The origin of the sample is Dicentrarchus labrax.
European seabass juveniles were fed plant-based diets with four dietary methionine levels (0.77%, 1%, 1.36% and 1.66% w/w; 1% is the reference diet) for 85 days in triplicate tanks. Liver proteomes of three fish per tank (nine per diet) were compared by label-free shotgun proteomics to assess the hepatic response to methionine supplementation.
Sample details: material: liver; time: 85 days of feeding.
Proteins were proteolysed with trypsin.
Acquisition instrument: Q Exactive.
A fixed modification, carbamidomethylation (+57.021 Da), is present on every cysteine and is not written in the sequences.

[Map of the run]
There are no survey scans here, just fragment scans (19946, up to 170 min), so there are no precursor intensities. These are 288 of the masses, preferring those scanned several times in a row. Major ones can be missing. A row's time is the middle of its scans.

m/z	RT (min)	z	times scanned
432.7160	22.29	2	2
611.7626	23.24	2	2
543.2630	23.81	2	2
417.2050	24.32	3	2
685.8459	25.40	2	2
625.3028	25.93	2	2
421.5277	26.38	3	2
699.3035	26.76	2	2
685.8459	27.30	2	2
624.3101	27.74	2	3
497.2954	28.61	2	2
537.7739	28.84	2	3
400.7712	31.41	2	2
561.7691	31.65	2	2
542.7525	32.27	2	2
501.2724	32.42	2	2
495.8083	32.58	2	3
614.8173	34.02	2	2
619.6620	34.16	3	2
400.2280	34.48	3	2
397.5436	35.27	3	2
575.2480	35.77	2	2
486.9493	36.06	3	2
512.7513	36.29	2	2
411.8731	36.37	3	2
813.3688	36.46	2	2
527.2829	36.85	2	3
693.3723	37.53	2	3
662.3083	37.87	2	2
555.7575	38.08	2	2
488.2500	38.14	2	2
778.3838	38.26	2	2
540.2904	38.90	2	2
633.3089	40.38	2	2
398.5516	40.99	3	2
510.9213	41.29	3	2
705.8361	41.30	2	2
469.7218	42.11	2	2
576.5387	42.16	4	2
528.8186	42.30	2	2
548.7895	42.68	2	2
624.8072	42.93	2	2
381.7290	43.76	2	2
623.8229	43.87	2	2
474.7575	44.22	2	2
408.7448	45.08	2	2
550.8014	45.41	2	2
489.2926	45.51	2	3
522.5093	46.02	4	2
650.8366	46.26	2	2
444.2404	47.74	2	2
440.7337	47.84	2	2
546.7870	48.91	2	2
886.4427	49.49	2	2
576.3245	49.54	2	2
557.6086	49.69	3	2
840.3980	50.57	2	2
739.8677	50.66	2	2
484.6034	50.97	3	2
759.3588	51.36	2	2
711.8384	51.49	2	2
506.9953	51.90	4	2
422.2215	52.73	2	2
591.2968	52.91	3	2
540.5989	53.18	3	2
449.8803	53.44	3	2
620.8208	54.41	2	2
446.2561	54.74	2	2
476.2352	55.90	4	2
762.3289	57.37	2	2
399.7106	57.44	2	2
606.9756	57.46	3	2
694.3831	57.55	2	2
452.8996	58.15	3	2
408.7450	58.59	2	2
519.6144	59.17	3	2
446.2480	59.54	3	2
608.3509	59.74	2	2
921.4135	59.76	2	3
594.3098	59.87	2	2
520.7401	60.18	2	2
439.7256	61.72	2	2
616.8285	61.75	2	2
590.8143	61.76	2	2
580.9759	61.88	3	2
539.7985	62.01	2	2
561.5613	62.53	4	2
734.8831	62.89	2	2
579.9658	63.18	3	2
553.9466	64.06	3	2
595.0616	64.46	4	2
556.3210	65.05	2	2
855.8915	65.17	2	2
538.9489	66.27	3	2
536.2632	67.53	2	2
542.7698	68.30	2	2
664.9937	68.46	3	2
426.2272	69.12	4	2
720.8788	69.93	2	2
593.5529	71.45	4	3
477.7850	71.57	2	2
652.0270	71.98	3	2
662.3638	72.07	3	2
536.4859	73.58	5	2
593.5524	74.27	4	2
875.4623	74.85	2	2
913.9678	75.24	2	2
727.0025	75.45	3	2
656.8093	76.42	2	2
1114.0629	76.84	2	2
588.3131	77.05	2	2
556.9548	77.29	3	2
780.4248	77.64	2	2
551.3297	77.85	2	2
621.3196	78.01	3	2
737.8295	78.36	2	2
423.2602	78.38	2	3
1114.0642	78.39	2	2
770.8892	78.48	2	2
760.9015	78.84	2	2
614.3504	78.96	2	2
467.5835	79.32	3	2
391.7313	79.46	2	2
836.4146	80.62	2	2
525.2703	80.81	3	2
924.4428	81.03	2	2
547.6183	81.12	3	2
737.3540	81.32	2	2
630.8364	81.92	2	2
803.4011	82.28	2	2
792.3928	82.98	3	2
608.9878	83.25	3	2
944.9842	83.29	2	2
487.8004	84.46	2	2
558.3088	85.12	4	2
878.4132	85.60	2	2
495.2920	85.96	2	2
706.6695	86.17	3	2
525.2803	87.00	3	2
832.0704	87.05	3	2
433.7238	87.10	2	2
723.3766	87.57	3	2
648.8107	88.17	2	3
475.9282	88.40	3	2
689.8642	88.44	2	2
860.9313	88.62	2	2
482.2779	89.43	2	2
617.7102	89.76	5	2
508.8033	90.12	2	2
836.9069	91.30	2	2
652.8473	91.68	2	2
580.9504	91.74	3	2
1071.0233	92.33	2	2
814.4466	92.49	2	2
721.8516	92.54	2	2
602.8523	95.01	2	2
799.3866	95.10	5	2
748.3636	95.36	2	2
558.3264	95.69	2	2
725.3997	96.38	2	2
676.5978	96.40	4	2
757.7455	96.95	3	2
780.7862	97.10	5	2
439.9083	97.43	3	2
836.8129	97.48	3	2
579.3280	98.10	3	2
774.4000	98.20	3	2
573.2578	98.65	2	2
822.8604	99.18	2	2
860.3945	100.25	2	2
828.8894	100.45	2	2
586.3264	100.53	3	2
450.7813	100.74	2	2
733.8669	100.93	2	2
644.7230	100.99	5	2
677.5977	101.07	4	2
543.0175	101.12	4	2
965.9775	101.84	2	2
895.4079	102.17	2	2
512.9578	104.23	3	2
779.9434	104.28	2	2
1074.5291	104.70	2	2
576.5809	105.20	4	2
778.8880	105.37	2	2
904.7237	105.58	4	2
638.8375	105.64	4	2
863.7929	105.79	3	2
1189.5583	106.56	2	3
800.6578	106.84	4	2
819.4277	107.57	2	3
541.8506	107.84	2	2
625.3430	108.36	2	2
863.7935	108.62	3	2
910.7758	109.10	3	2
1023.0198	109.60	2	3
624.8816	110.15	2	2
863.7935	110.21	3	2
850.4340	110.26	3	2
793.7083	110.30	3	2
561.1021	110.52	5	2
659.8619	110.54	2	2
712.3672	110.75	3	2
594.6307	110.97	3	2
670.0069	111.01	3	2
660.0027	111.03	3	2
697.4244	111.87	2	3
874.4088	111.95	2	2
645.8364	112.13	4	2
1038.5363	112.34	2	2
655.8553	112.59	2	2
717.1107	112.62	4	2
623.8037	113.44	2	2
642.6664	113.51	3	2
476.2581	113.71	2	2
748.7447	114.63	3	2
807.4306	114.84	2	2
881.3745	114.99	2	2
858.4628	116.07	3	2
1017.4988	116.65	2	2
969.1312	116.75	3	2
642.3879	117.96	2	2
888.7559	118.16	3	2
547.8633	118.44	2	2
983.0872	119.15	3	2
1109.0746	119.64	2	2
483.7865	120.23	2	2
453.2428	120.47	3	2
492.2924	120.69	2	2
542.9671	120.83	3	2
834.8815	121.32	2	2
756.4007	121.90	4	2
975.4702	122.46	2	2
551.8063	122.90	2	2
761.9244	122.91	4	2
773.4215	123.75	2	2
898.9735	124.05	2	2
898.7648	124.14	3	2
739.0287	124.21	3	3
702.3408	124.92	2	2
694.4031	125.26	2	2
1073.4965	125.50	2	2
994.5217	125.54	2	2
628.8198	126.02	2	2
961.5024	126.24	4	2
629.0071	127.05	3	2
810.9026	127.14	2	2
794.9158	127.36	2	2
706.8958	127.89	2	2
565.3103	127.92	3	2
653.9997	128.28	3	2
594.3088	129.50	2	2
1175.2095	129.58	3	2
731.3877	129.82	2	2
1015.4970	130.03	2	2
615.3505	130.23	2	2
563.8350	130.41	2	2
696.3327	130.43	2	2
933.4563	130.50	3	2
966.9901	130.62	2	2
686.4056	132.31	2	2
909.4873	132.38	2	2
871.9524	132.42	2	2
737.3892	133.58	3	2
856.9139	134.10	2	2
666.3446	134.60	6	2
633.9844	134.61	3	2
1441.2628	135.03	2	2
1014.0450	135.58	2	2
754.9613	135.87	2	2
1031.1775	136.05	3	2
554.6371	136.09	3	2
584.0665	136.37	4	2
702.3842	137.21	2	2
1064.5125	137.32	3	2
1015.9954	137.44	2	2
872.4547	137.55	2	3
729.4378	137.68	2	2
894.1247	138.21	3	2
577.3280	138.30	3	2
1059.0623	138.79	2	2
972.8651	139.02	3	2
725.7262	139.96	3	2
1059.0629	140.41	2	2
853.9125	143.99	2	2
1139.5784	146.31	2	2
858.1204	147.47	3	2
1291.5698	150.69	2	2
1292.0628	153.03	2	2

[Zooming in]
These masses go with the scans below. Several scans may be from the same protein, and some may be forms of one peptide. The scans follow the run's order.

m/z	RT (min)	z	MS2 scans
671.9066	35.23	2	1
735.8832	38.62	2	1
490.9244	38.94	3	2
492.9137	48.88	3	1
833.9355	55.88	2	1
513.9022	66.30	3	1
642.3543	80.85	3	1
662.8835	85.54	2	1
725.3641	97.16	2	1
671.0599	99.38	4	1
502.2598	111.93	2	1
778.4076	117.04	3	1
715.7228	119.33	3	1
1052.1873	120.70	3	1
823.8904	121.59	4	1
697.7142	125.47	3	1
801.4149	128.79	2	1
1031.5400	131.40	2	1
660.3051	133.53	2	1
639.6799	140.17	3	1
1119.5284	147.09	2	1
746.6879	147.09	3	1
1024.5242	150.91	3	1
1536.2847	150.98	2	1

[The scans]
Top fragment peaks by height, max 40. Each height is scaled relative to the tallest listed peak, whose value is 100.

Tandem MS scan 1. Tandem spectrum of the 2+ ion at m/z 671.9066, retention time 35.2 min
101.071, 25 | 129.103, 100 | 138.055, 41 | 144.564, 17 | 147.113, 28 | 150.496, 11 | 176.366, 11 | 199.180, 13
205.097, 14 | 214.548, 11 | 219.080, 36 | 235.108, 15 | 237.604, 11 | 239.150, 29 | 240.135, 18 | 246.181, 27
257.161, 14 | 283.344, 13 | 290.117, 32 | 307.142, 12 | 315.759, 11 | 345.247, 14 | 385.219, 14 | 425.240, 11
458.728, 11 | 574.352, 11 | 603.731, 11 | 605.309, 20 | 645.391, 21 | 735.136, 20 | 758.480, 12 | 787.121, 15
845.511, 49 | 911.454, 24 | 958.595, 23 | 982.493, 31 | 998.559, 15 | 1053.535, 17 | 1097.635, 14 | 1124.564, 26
Interpretation: KQQISLATQVVK - very high
Protein: T-complex protein 1 subunit epsilon (A0A8C4HYI5)
Explained peaks:
- Q immonium, 101.07
- y(1)-H2O+, 129.10
- y(1)+, 147.11
- b(2)-H2O+, 239.15
- b(2)-NH3+, 240.14
- y(2)+, 246.18
- b(2)+, 257.16
- y(3)+, 345.25
- b(3)+, 385.22
- y(5)+, 574.35
- y(6)+, 645.39
- y(7)+, 758.48
- y(8)+, 845.51
- y(9)+, 958.60
- b(9)+, 998.56
- b(10)+, 1097.64

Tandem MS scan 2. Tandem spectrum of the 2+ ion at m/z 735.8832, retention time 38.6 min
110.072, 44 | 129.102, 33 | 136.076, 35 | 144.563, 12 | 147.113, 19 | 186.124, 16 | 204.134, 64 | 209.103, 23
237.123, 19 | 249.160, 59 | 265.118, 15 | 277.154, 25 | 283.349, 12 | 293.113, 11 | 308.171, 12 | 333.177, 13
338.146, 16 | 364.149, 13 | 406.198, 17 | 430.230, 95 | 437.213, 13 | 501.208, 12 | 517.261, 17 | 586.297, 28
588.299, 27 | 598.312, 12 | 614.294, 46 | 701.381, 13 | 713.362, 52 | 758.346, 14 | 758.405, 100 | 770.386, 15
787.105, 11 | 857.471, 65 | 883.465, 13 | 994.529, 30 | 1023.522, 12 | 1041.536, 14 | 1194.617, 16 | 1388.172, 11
Interpretation: IYEAHVGIASPEGK - very high
Protein: 1,4-alpha-glucan branching enzyme (gbe1b, A0A8C4IFB1)
Explained peaks:
- H immonium, 110.07
- y(1)-H2O+, 129.10
- Y immonium, 136.08
- y(1)+, 147.11
- y(2)-H2O+, 186.12
- y(2)+, 204.13
- internal AH, 209.10
- a(2)+, 249.16
- internal YE-CO, 265.12
- b(2)+, 277.15
- internal YE, 293.11
- internal AHV, 308.17
- y(3)+, 333.18
- internal EAH, 338.15
- internal YEA, 364.15
- b(3)+, 406.20
- y(4)+, 430.23
- internal EAHV, 437.21
- internal YEAH, 501.21
- y(5)+, 517.26
- a(5)+, 586.30
- y(6)+, 588.30
- b(5)+, 614.29
- y(7)+, 701.38
- b(6)+, 713.36
- y(8)+, 758.41
- b(7)+, 770.39
- y(9)+, 857.47
- b(8)+, 883.47
- y(10)+, 994.53
- b(10)-H2O+, 1023.52
- b(10)+, 1041.54
- y(12)+, 1194.62

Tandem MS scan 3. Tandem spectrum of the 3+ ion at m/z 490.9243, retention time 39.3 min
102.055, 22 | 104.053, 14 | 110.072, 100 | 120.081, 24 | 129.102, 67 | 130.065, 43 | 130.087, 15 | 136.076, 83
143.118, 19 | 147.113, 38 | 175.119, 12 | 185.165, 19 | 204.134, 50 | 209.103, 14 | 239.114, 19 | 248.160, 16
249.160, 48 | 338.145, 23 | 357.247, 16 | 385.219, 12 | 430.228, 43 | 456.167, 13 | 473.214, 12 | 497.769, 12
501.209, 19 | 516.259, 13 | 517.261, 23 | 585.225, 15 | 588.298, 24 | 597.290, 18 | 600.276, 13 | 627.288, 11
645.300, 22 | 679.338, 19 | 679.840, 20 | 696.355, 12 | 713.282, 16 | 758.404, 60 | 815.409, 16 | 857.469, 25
Same neutral mass as scan 2, at another charge. Recurring here: that scan's y(1)+, y(2)+, y(4)+, y(5)+, y(6)+, y(8)+ and y(9)+.
Interpretation: IYEAHVGIASPEGK - very high
Protein: 1,4-alpha-glucan branching enzyme (gbe1b, A0A8C4IFB1)
Explained peaks:
- E immonium, 102.06
- H immonium, 110.07
- y(1)-H2O+, 129.10
- y(1)-NH3+, 130.09
- Y immonium, 136.08
- y(1)+, 147.11
- y(2)+, 204.13
- internal AH, 209.10
- a(2)+, 249.16
- internal EAH, 338.15
- y(4)+, 430.23
- y(10)++, 497.77
- internal YEAH, 501.21
- y(5)+, 517.26
- y(6)+, 588.30
- y(13)++, 679.34
- y(13)++ M+1, 679.84
- y(8)+, 758.40
- y(9)+, 857.47

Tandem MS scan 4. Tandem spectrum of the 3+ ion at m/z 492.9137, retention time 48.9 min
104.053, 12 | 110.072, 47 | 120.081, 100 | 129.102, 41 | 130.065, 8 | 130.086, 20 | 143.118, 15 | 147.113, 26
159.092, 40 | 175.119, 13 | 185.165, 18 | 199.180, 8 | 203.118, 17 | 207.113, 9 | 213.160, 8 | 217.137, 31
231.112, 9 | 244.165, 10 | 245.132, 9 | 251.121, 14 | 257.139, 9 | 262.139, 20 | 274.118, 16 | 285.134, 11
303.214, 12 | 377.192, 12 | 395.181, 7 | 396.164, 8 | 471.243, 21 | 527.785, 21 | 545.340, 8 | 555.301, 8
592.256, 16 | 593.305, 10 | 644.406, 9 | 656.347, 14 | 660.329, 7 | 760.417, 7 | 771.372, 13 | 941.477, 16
Interpretation: GSFMLGLDTHDRK - very high
Protein: COP9 signalosome complex subunit 5 (COPS5, E6ZIP7)
Explained peaks:
- M immonium, 104.05
- H immonium, 110.07
- F immonium, 120.08
- y(1)-H2O+, 129.10
- y(1)-NH3+, 130.09
- y(1)+, 147.11
- internal ML-CO, 217.14
- internal ML, 245.13
- b(3)-H2O+, 274.12
- y(2)+, 303.21
- y(8)++, 471.24
- y(9)++, 527.79
- y(4)+, 555.30
- y(10)++, 593.31
- y(5)+, 656.35
- y(6)+, 771.37
- y(8)+, 941.48

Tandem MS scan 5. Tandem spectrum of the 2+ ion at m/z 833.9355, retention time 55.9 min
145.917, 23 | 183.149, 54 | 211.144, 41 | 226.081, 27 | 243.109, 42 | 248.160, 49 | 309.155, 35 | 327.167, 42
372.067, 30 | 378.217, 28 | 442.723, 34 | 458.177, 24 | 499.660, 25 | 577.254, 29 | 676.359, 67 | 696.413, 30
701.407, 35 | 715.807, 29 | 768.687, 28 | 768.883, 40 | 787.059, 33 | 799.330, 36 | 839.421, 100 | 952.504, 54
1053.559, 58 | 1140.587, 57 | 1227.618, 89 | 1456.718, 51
Interpretation: LPTQSSTLYSNNITK - very high
Protein: NAD(P) transhydrogenase, mitochondrial (nnt, A0A8P4GE10)
Explained peaks:
- a(2)+, 183.15
- b(2)+, 211.14
- y(2)+, 248.16
- internal PTQ-H2O, 309.16
- internal PTQ, 327.17
- y(6)+, 676.36
- y(14)-NH3++, 768.88
- y(7)+, 839.42
- y(8)+, 952.50
- y(9)+, 1053.56
- y(10)+, 1140.59
- y(11)+, 1227.62
- y(13)+, 1456.72

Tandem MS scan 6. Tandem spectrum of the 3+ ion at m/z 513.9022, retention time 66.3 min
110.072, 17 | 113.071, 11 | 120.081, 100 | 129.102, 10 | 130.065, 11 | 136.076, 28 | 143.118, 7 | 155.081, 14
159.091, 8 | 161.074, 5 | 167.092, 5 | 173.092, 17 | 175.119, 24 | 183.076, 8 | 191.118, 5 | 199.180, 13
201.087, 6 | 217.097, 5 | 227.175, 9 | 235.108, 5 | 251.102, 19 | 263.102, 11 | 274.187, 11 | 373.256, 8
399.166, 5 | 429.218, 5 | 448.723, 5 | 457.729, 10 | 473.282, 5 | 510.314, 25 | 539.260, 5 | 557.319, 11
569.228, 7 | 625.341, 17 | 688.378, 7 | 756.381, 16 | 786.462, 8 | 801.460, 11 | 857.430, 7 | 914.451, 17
Interpretation: EAFDYGTMDHVVR - very high
Protein: NAD(P) transhydrogenase, mitochondrial (nnt, A0A8P4GE10)
Explained peaks:
- H immonium, 110.07
- F immonium, 120.08
- Y immonium, 136.08
- a(2)+, 173.09
- y(1)+, 175.12
- b(2)-H2O+, 183.08
- b(2)+, 201.09
- internal FD-CO, 235.11
- internal FD, 263.10
- y(2)+, 274.19
- y(3)+, 373.26
- y(7)++, 429.22
- y(8)-H2O++, 448.72
- y(8)++, 457.73
- y(4)+, 510.31
- y(9)++, 539.26
- y(5)+, 625.34
- y(6)+, 756.38
- y(7)+, 857.43
- y(8)+, 914.45

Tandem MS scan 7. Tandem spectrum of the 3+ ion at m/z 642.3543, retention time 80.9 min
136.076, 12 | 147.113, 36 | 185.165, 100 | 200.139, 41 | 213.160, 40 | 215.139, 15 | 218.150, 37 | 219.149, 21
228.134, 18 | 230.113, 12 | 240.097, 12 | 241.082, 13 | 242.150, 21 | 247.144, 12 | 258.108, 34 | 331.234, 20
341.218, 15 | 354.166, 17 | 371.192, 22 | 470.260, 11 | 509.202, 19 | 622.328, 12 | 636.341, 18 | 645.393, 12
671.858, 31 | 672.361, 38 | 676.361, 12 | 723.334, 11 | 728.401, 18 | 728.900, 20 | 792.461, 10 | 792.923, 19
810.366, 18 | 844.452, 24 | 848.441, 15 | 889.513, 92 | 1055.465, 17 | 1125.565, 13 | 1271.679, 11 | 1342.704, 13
Interpretation: VLQEIASGTHPFSQVLAK - very high
Protein: NADH-ubiquinone oxidoreductase 75 kDa subunit, mitochondrial (A0A8C4ES99)
Explained peaks:
- y(1)+, 147.11
- a(2)+, 185.17
- y(2)-H2O+, 200.14
- b(2)+, 213.16
- y(2)+, 218.15
- internal QV, 228.13
- internal QE-CO, 230.11
- internal QE-H2O, 240.10
- internal LQ, 242.15
- internal QE, 258.11
- y(3)+, 331.23
- b(3)+, 341.22
- internal LQE, 371.19
- b(4)+, 470.26
- y(12)++, 636.34
- y(6)+, 645.39
- y(13)++, 671.86
- y(13)++ M+1, 672.36
- y(14)++, 728.40
- y(14)++ M+1, 728.90
- y(7)+, 792.46
- y(15)++, 792.92
- y(16)-NH3++, 848.44
- y(8)+, 889.51
- y(12)+, 1271.68
- y(13)+, 1342.70

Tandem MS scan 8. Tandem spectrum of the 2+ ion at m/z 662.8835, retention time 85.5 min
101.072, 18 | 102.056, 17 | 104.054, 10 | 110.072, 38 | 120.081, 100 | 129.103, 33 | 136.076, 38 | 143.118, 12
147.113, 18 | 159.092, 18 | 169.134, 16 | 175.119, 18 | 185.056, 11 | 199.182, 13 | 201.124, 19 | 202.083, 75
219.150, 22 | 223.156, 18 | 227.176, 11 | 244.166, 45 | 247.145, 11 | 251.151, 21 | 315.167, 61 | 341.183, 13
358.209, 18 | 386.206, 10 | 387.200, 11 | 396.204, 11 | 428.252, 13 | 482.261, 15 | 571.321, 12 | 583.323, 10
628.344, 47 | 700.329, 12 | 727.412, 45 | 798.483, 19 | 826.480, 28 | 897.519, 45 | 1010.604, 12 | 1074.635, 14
Interpretation: SNLLAVVGGGVNPK - very high
Protein: WD repeat domain phosphoinositide-interacting protein 4 (wdr45, A0A8P4K8M0)
Explained peaks:
- y(1)-H2O+, 129.10
- y(1)+, 147.11
- b(2)-NH3+, 185.06
- internal LL-CO, 199.18
- b(2)+, 202.08
- internal LL, 227.18
- y(2)+, 244.17
- b(3)+, 315.17
- y(3)-NH3+, 341.18
- y(3)+, 358.21
- b(4)+, 428.25
- b(5)-NH3+, 482.26
- y(6)+, 571.32
- y(7)+, 628.34
- y(8)+, 727.41
- y(9)+, 826.48
- y(10)+, 897.52
- y(11)+, 1010.60

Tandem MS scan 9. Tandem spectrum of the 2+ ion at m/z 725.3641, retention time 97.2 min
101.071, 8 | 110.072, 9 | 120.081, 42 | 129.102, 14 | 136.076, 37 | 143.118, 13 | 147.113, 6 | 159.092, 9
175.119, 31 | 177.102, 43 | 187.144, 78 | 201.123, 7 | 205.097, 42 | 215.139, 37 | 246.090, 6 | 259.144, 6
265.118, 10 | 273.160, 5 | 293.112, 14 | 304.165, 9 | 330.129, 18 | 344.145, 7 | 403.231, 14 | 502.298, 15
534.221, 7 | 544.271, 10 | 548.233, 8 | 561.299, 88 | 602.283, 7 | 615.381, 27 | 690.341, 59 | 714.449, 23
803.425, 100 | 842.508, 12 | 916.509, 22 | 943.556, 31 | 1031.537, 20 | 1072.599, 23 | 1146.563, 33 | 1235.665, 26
Interpretation: GFVDDIIEPSTTR - very high
Protein: Propionyl-CoA carboxylase beta chain, mitochondrial (pccb, A0A8C4H9D3)
Explained peaks:
- F immonium, 120.08
- y(1)+, 175.12
- a(2)+, 177.10
- b(2)+, 205.10
- b(3)+, 304.17
- internal VDD, 330.13
- internal DDI, 344.15
- b(5)+, 534.22
- y(5)-NH3+, 544.27
- y(5)+, 561.30
- y(6)+, 690.34
- y(7)+, 803.43
- y(8)+, 916.51
- y(9)+, 1031.54
- y(10)+, 1146.56
Another precursor seems to contribute: TLYETQVLVLDR (2+, m/z 725.40): b(2)+ 215.14, y(3)+ 403.23, y(4)+ 502.30, y(5)+ 615.38, y(6)+ 714.45, y(7)+ 842.51, y(8)+ 943.56, y(9)+ 1072.60, y(10)+ 1235.67

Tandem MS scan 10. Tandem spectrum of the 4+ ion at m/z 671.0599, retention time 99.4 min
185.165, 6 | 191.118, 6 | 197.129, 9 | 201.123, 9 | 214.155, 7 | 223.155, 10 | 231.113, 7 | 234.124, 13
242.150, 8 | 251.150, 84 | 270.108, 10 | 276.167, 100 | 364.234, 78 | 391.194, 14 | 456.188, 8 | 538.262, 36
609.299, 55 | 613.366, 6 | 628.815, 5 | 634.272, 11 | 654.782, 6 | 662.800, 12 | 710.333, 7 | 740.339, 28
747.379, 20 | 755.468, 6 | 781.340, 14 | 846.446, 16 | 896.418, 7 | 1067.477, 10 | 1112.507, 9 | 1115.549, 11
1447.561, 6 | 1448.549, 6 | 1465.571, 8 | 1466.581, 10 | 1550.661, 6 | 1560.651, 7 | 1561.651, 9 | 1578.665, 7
Interpretation: LHIPWGDQDNQQHGDSLMAFDTR - high
Protein: G protein subunit alpha 13 (GNA13, E6ZHU5)
Explained peaks:
- internal SL, 201.12
- a(2)+, 223.16
- b(2)+, 251.15
- y(2)+, 276.17
- b(3)+, 364.23
- y(3)+, 391.19
- internal PWGD, 456.19
- y(4)+, 538.26
- y(5)+, 609.30
- y(6)+, 740.34
- y(10)+, 1112.51

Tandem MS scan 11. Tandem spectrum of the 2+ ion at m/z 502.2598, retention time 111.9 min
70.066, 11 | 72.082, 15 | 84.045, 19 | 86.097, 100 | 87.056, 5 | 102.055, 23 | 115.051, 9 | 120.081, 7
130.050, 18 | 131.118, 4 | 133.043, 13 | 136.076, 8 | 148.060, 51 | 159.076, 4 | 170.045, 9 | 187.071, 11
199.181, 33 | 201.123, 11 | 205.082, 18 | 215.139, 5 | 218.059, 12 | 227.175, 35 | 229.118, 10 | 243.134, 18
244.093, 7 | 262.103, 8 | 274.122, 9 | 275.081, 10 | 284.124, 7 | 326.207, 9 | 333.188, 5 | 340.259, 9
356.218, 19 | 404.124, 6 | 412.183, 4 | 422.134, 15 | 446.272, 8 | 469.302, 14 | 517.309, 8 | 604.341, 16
Interpretation: ILLELCGGE - very high
Protein: Annexin (anxa4, A0A8P4KQ98)
Explained peaks:
- E-H2O immonium, 84.05
- L/I immonium, 86.10
- internal GG-CO, 87.06
- E immonium, 102.06
- internal GG, 115.05
- y(1)-H2O+, 130.05
- C(cam) immonium, 133.04
- y(1)+, 148.06
- y(2)-H2O+, 187.07
- a(2)+, 199.18
- y(2)+, 205.08
- internal LE-CO, 215.14
- internal CG, 218.06
- b(2)+, 227.18
- internal LE, 243.13
- y(3)-H2O+, 244.09
- y(3)+, 262.10
- internal LC, 274.12
- internal CGG, 275.08
- b(3)+, 340.26
- internal LLE, 356.22
- y(4)-H2O+, 404.12
- y(4)+, 422.13
- b(4)+, 469.30

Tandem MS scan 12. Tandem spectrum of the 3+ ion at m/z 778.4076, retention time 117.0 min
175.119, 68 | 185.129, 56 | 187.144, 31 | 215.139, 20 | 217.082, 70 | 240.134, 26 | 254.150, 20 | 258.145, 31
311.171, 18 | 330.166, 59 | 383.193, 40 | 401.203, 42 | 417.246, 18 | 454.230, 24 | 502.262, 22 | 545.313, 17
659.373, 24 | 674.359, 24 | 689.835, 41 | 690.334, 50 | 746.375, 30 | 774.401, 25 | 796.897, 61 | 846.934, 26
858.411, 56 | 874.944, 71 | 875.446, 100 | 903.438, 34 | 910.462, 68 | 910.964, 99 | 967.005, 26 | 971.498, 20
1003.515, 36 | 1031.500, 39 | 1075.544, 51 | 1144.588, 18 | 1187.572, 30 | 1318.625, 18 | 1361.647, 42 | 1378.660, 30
Interpretation: AISELAGVTLPYDTLDEVRDR - very high
Protein: NADH-ubiquinone oxidoreductase 75 kDa subunit, mitochondrial (A0A8C4ES99)
Explained peaks:
- y(1)+, 175.12
- b(2)+, 185.13
- internal TL-CO, 187.14
- internal TL, 215.14
- internal SE, 217.08
- internal GVT-H2O, 240.13
- b(3)-H2O+, 254.15
- internal GVT, 258.15
- internal ISE, 330.17
- b(4)-H2O+, 383.19
- b(4)+, 401.20
- y(8)++, 502.26
- y(4)+, 545.31
- y(5)+, 674.36
- y(11)++, 689.84
- y(11)++ M+1, 690.33
- y(12)++, 746.38
- y(13)++, 796.90
- y(15)++, 874.94
- y(15)++ M+1, 875.45
- y(16)++, 910.46
- y(16)++ M+1, 910.96
- y(17)++, 967.01
- y(8)+, 1003.52
- y(11)+, 1378.66

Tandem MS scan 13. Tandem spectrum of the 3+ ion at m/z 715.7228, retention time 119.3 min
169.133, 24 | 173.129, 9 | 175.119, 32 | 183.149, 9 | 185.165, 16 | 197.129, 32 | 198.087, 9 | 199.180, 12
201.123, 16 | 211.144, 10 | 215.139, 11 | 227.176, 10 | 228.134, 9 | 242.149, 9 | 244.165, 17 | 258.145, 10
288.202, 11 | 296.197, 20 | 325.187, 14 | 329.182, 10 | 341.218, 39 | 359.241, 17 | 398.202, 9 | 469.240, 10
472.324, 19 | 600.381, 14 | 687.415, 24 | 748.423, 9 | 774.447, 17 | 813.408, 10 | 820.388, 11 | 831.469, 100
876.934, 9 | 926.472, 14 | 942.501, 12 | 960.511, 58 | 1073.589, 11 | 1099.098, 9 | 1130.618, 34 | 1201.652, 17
Interpretation: ASGATVLSGSIAGLEGSSQLALR - very high
Protein: Myosin XVIIIAb (myo18ab, A0A8C4GJL4)
Explained peaks:
- internal TV-CO, 173.13
- y(1)+, 175.12
- b(3)-H2O+, 198.09
- internal TV, 201.12
- internal QL, 242.15
- internal LSG, 258.15
- y(2)+, 288.20
- internal SQL, 329.18
- y(3)+, 359.24
- b(6)-H2O+, 469.24
- y(4)+, 472.32
- y(5)+, 600.38
- y(6)+, 687.42
- y(7)+, 774.45
- b(10)-H2O+, 813.41
- y(8)+, 831.47
- y(9)-H2O+, 942.50
- y(9)+, 960.51
- y(10)+, 1073.59
- y(11)+, 1130.62
- y(12)+, 1201.65

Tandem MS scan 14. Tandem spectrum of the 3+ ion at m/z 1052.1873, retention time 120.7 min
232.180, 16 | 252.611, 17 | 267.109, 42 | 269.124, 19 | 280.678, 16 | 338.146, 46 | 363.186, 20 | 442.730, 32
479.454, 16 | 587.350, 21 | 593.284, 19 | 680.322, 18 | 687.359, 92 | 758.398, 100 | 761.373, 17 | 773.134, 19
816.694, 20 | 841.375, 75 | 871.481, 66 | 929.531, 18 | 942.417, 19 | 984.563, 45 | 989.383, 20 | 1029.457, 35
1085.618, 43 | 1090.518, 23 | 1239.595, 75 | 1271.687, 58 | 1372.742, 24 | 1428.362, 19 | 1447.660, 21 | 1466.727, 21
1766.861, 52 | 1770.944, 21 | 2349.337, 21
Interpretation: YGGNLIHTYAGPNMVVINPLSTPSMYSEK via the M+1 peak - high; alternatively YGGNLIHTYAGPN[Deamidated]MVVINPLSTPSMYSEK - very low
The extra dalton could be deamidation or an isotope peak.
Protein: Myosin XVIIIAb (myo18ab, A0A8C4GJL4)
Explained peaks (best match):
- internal GPN, 269.12
- y(3)+, 363.19
- y(7)+, 841.38
- y(8)+, 942.42
- y(9)+, 1029.46
- b(10)+, 1090.52
- y(11)+, 1239.60
- y(13)+, 1466.73

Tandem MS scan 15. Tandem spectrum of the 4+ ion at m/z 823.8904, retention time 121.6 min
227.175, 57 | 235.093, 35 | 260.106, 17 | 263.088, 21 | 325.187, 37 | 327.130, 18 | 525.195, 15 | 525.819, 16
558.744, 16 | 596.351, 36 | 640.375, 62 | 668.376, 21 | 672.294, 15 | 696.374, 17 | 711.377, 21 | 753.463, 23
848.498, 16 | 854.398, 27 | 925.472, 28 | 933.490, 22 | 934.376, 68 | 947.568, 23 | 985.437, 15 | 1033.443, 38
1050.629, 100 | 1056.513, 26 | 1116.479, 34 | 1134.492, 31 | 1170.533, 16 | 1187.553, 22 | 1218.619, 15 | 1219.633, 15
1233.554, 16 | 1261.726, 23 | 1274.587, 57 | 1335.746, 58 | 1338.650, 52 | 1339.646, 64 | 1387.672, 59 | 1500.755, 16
Interpretation: MMVDRDGEVTVTNDGATILSMMDVDHQIAK - high
Protein: T-complex protein 1 subunit epsilon (A0A8C4HYI5)
Explained peaks:
- internal IL, 227.18
- a(2)+, 235.09
- b(2)+, 263.09
- b(10)-H2O++, 558.74
- y(5)+, 596.35
- y(6)+, 711.38
- y(8)+, 925.47
- b(8)+, 934.38
- b(9)+, 1033.44
- y(9)+, 1056.51
- b(10)-H2O+, 1116.48
- b(10)+, 1134.49
- y(10)-NH3+, 1170.53
- y(10)+, 1187.55
- b(11)+, 1233.55
- y(11)+, 1274.59
- y(12)+, 1387.67
- y(13)+, 1500.76

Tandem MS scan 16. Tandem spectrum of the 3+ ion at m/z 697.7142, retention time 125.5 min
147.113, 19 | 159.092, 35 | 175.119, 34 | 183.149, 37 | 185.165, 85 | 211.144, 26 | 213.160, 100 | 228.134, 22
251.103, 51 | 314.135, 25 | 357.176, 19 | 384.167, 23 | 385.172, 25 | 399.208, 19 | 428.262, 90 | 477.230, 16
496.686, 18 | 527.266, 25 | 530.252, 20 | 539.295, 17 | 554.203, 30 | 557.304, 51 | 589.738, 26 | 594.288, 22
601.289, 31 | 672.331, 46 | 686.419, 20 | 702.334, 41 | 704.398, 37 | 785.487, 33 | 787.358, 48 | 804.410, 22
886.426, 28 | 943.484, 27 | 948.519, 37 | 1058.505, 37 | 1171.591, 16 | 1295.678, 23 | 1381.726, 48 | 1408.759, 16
Interpretation: IVLPTDAPILDQITAMHSR - very high
Protein: Beta-ureidopropionase (upb1, A0A8C4EA78)
Explained peaks:
- y(1)+, 175.12
- a(2)+, 185.17
- b(2)+, 213.16
- internal PTD, 314.14
- internal LDQ, 357.18
- internal PTDA, 385.17
- y(3)+, 399.21
- y(4)+, 530.25
- y(5)+, 601.29
- y(6)+, 702.33
- y(8)+, 943.48
- y(9)+, 1058.51
- y(10)+, 1171.59
- y(12)+, 1381.73

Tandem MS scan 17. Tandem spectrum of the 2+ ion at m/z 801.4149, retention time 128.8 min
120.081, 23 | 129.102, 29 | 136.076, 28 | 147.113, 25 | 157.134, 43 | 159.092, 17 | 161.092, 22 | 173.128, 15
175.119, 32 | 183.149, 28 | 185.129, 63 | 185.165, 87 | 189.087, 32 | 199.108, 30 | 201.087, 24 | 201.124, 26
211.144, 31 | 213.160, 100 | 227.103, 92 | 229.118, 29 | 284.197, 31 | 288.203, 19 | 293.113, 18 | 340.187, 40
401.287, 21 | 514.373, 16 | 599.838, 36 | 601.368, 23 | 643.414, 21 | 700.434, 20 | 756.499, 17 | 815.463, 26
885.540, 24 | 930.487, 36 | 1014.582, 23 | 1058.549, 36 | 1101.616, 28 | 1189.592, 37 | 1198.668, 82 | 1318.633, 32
Interpretation: ALVEMQDDVAELLR - very high
Protein: Protein tweety homolog (A0A8P4K4D4)
Explained peaks:
- a(2)+, 157.13
- y(1)+, 175.12
- b(2)+, 185.13
- b(3)+, 284.20
- y(2)+, 288.20
- y(3)+, 401.29
- y(5)+, 601.37
- y(6)+, 700.43
- y(7)+, 815.46
- y(8)+, 930.49
- y(9)+, 1058.55
- y(10)+, 1189.59
- y(11)+, 1318.63

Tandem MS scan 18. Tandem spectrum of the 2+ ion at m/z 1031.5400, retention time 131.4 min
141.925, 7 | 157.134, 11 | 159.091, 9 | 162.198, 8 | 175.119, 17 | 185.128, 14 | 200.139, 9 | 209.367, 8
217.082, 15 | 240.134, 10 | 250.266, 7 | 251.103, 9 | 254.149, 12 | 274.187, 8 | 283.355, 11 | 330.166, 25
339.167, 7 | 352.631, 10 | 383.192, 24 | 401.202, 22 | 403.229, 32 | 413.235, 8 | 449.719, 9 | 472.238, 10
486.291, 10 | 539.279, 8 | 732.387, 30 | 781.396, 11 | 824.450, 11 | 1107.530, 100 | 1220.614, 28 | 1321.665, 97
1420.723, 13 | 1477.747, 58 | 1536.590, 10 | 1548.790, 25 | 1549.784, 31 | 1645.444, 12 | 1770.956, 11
Compared with scan 12, the neutral mass is about 271.14 Da lighter. Recurring here: that scan's b(2)+, b(4)+ and y(1)+. Moved by the same mass: that scan's y(5)+ to 403.23 (y(3)+ here), y(8)+ to 732.39 (y(6)+ here), y(11)+ to 1107.53 (y(9)+ here).
Interpretation: AISELAGVTLPYDTLDEVR - very high
Protein: NADH-ubiquinone oxidoreductase 75 kDa subunit, mitochondrial (A0A8C4ES99)
Explained peaks:
- a(2)+, 157.13
- y(1)+, 175.12
- b(2)+, 185.13
- internal SE, 217.08
- b(3)-H2O+, 254.15
- y(2)+, 274.19
- internal ISE, 330.17
- b(4)-H2O+, 383.19
- b(4)+, 401.20
- y(3)+, 403.23
- y(6)+, 732.39
- b(9)-H2O+, 824.45
- y(9)+, 1107.53
- y(10)+, 1220.61
- y(11)+, 1321.67
- y(12)+, 1420.72
- y(13)+, 1477.75
- y(14)+, 1548.79
- y(14)+ M+1, 1549.78

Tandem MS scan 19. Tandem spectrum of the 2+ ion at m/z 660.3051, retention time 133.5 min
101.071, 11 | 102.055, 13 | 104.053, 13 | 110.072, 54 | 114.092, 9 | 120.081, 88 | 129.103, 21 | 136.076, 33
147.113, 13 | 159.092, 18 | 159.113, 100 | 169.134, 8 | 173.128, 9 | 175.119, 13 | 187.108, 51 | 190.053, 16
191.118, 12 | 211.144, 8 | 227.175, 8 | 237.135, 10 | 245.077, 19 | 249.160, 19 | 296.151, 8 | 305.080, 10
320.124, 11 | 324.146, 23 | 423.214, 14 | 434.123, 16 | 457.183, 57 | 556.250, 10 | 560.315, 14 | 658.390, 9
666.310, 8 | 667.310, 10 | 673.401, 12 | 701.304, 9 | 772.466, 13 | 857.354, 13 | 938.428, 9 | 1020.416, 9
Interpretation: SVIYDWVHWD - very high
Protein: 1,4-alpha-glucan branching enzyme (gbe1b, A0A8C4IFB1)
Explained peaks:
- H immonium, 110.07
- Y immonium, 136.08
- W immonium, 159.09
- a(2)+, 159.11
- b(2)+, 187.11
- internal VH, 237.14
- internal HW-CO, 296.15
- y(2)+, 320.12
- internal HW, 324.15
- internal WVH, 423.21
- y(3)+, 457.18
- y(4)+, 556.25
- y(6)+, 857.35
- y(7)+, 1020.42

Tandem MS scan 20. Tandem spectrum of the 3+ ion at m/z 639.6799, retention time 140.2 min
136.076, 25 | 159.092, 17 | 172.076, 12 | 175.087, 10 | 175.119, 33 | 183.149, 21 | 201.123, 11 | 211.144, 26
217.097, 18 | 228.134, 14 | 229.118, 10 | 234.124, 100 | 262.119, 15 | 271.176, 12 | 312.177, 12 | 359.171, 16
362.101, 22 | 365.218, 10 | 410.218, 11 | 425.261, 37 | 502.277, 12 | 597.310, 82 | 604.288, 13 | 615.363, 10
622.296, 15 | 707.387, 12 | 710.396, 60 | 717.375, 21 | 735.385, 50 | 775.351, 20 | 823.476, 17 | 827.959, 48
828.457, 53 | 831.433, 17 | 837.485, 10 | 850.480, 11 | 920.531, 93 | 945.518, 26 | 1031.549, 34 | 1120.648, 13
Interpretation: not identified

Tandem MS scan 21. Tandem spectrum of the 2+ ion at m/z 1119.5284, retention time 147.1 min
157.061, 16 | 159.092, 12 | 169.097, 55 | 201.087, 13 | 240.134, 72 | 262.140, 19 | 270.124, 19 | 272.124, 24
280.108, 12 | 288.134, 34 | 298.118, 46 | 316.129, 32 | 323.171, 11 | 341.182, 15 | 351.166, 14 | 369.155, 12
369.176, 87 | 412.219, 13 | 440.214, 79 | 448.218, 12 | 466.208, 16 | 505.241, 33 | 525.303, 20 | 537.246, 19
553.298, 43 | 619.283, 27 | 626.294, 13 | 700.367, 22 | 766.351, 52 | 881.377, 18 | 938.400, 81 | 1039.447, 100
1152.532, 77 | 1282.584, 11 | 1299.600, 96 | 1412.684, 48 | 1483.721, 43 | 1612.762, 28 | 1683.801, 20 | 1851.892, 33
Interpretation: EWAPAAEALFLTGDFNGWDK - very high
Protein: 1,4-alpha-glucan branching enzyme (gbe1b, A0A8C4IFB1)
Explained peaks:
- W immonium, 159.09
- internal AP, 169.10
- internal AE, 201.09
- internal APA, 240.13
- y(2)+, 262.14
- internal AAE, 272.12
- a(2)+, 288.13
- b(2)-H2O+, 298.12
- b(2)+, 316.13
- b(3)-H2O+, 369.16
- internal PAAE, 369.18
- internal PAAEA, 440.21
- y(3)+, 448.22
- b(4)-H2O+, 466.21
- y(4)+, 505.24
- b(5)-H2O+, 537.25
- internal PAAEAL, 553.30
- y(5)+, 619.28
- b(6)+, 626.29
- y(6)+, 766.35
- y(7)+, 881.38
- y(8)+, 938.40
- y(9)+, 1039.45
- y(10)+, 1152.53
- y(11)-NH3+, 1282.58
- y(11)+, 1299.60
- y(12)+, 1412.68
- y(13)+, 1483.72
- y(14)+, 1612.76
- y(15)+, 1683.80
- y(17)+, 1851.89

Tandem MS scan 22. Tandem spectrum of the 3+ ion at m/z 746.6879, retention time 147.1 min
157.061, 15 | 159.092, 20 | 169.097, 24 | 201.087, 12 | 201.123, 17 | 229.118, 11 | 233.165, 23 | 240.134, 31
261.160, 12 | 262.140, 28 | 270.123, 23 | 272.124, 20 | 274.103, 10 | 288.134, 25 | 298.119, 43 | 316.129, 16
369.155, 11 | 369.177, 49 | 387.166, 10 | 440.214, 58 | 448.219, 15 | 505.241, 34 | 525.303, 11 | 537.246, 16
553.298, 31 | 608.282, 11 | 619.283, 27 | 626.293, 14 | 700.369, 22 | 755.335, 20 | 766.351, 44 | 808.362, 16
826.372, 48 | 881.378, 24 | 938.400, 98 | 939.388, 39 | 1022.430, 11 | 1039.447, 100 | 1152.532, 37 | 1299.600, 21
Same neutral mass as scan 21, in a different charge state and at about the same time. The peaks in common include scan 21's y(4)+, y(5)+, y(6)+, y(7)+, y(8)+, y(9)+, y(10)+ and y(11)+.
Interpretation: EWAPAAEALFLTGDFNGWDK - very high
Protein: 1,4-alpha-glucan branching enzyme (gbe1b, A0A8C4IFB1)
Explained peaks:
- W immonium, 159.09
- internal AP, 169.10
- internal AE, 201.09
- internal LF-CO, 233.17
- internal APA, 240.13
- internal LF, 261.16
- y(2)+, 262.14
- internal AAE, 272.12
- internal TGD, 274.10
- a(2)+, 288.13
- b(2)-H2O+, 298.12
- b(2)+, 316.13
- b(3)-H2O+, 369.16
- internal PAAE, 369.18
- b(3)+, 387.17
- internal PAAEA, 440.21
- y(3)+, 448.22
- y(4)+, 505.24
- b(5)-H2O+, 537.25
- internal PAAEAL, 553.30
- b(6)-H2O+, 608.28
- y(5)+, 619.28
- b(6)+, 626.29
- b(7)+, 755.34
- y(6)+, 766.35
- b(8)-H2O+, 808.36
- b(8)+, 826.37
- y(7)+, 881.38
- y(8)+, 938.40
- y(9)-NH3+, 1022.43
- y(9)+, 1039.45
- y(10)+, 1152.53
- y(11)+, 1299.60

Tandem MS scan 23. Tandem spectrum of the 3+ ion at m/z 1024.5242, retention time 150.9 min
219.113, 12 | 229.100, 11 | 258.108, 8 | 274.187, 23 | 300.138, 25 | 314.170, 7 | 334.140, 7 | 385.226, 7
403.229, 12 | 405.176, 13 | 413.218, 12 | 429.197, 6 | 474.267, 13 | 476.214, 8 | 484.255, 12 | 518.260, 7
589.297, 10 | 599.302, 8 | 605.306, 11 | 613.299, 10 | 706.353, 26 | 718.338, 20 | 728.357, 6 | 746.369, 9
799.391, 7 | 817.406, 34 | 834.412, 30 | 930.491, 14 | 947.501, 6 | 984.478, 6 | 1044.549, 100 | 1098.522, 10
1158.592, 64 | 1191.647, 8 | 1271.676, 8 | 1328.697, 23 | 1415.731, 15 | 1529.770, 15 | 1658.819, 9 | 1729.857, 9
Interpretation: AFADALEVIPMALAENSGLNPIQTMAEVR - very high
Protein: T-complex protein 1 subunit epsilon (A0A8C4HYI5)
Explained peaks:
- b(2)+, 219.11
- internal PM, 229.10
- internal ADA, 258.11
- y(2)+, 274.19
- internal PMA, 300.14
- internal ALE, 314.17
- internal FAD, 334.14
- y(3)+, 403.23
- b(4)+, 405.18
- internal IPMA, 413.22
- internal DALE, 429.20
- y(4)+, 474.27
- b(5)+, 476.21
- internal PMALA, 484.26
- b(6)+, 589.30
- y(5)+, 605.31
- internal PMALAE, 613.30
- y(6)+, 706.35
- b(7)+, 718.34
- b(8)-H2O+, 799.39
- b(8)+, 817.41
- y(7)+, 834.41
- b(9)+, 930.49
- y(8)+, 947.50
- y(9)+, 1044.55
- b(11)+, 1158.59
- y(11)+, 1271.68
- y(12)+, 1328.70
- y(13)+, 1415.73
- y(14)+, 1529.77
- y(15)+, 1658.82
- y(16)+, 1729.86

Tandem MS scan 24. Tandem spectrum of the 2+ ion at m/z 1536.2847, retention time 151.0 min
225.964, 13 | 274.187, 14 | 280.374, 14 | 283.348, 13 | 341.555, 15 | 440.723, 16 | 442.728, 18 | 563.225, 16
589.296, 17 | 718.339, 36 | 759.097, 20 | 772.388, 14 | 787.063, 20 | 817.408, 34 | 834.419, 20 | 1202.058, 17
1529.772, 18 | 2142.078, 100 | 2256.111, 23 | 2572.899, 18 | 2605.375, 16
The same neutral mass as scan 23, in a different charge state and at about the same time. The peaks in common include that scan's b(6)+, b(7)+, b(8)+, y(2)+, y(7)+ and y(14)+.
Interpretation: AFADALEVIPMALAENSGLNPIQTMAEVR - high
Protein: T-complex protein 1 subunit epsilon (A0A8C4HYI5)
Explained peaks:
- y(2)+, 274.19
- b(6)+, 589.30
- b(7)+, 718.34
- b(8)+, 817.41
- y(7)+, 834.42
- y(14)+, 1529.77
- y(20)+, 2142.08

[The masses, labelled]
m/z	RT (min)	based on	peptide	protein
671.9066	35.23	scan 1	KQQISLATQVVK	T-complex protein 1 subunit epsilon (A0A8C4HYI5)
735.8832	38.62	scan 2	IYEAHVGIASPEGK	gbe1b
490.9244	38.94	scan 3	IYEAHVGIASPEGK	gbe1b
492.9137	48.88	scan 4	GSFMLGLDTHDRK	COPS5
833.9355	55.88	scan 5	LPTQSSTLYSNNITK	nnt
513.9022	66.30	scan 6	EAFDYGTMDHVVR	nnt
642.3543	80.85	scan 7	VLQEIASGTHPFSQVLAK	NADH-ubiquinone oxidoreductase 75 kDa subunit, mitochondrial (A0A8C4ES99)
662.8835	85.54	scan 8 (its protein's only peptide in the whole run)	SNLLAVVGGGVNPK	wdr45 (rests on one peptide)
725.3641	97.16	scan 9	GFVDDIIEPSTTR	pccb
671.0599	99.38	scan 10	LHIPWGDQDNQQHGDSLMAFDTR	GNA13
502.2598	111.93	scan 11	ILLELCGGE	anxa4
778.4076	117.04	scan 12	AISELAGVTLPYDTLDEVRDR	NADH-ubiquinone oxidoreductase 75 kDa subunit, mitochondrial (A0A8C4ES99)
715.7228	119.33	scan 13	ASGATVLSGSIAGLEGSSQLALR	myo18ab
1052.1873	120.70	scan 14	YGGNLIHTYAGPNMVVINPLSTPSMYSEK via the M+1 peak	myo18ab
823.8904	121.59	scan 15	MMVDRDGEVTVTNDGATILSMMDVDHQIAK	T-complex protein 1 subunit epsilon (A0A8C4HYI5)
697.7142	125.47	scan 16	IVLPTDAPILDQITAMHSR	upb1
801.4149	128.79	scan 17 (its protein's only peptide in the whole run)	ALVEMQDDVAELLR	Protein tweety homolog (A0A8P4K4D4) (rests on one peptide)
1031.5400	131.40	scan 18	AISELAGVTLPYDTLDEVR	NADH-ubiquinone oxidoreductase 75 kDa subunit, mitochondrial (A0A8C4ES99)
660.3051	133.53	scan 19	SVIYDWVHWD	gbe1b
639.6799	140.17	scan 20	unlabelled	-
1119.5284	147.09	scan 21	EWAPAAEALFLTGDFNGWDK	gbe1b
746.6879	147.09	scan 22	EWAPAAEALFLTGDFNGWDK	gbe1b
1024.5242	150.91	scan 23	AFADALEVIPMALAENSGLNPIQTMAEVR	T-complex protein 1 subunit epsilon (A0A8C4HYI5)
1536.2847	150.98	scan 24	AFADALEVIPMALAENSGLNPIQTMAEVR	T-complex protein 1 subunit epsilon (A0A8C4HYI5)

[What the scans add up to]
- Scans 1, 15, 23 and 24: 3 peptides of T-complex protein 1 subunit epsilon (A0A8C4HYI5). These scans cover residues 86-115, 476-504 and 540-551 of its 567 residues.
- Scans 2, 3, 19, 21 and 22: 3 peptides of 1,4-alpha-glucan branching enzyme (gbe1b, A0A8C4IFB1). These scans cover residues 75-94, 155-164 and 184-197 of its 689 residues.
- Scans 5 and 6: 2 peptides of NAD(P) transhydrogenase, mitochondrial (nnt, A0A8P4GE10). These scans cover residues 381-395 and 413-425 of its 1087 residues.
- Scans 7, 12 and 18: 3 peptides of NADH-ubiquinone oxidoreductase 75 kDa subunit, mitochondrial (A0A8C4ES99). These scans cover residues 458-475 and 632-652 of its 734 residues.
- Scans 13 and 14: 2 peptides of Myosin XVIIIAb (myo18ab, A0A8C4GJL4). These scans cover residues 458-486 and 1000-1022 of its 2532 residues.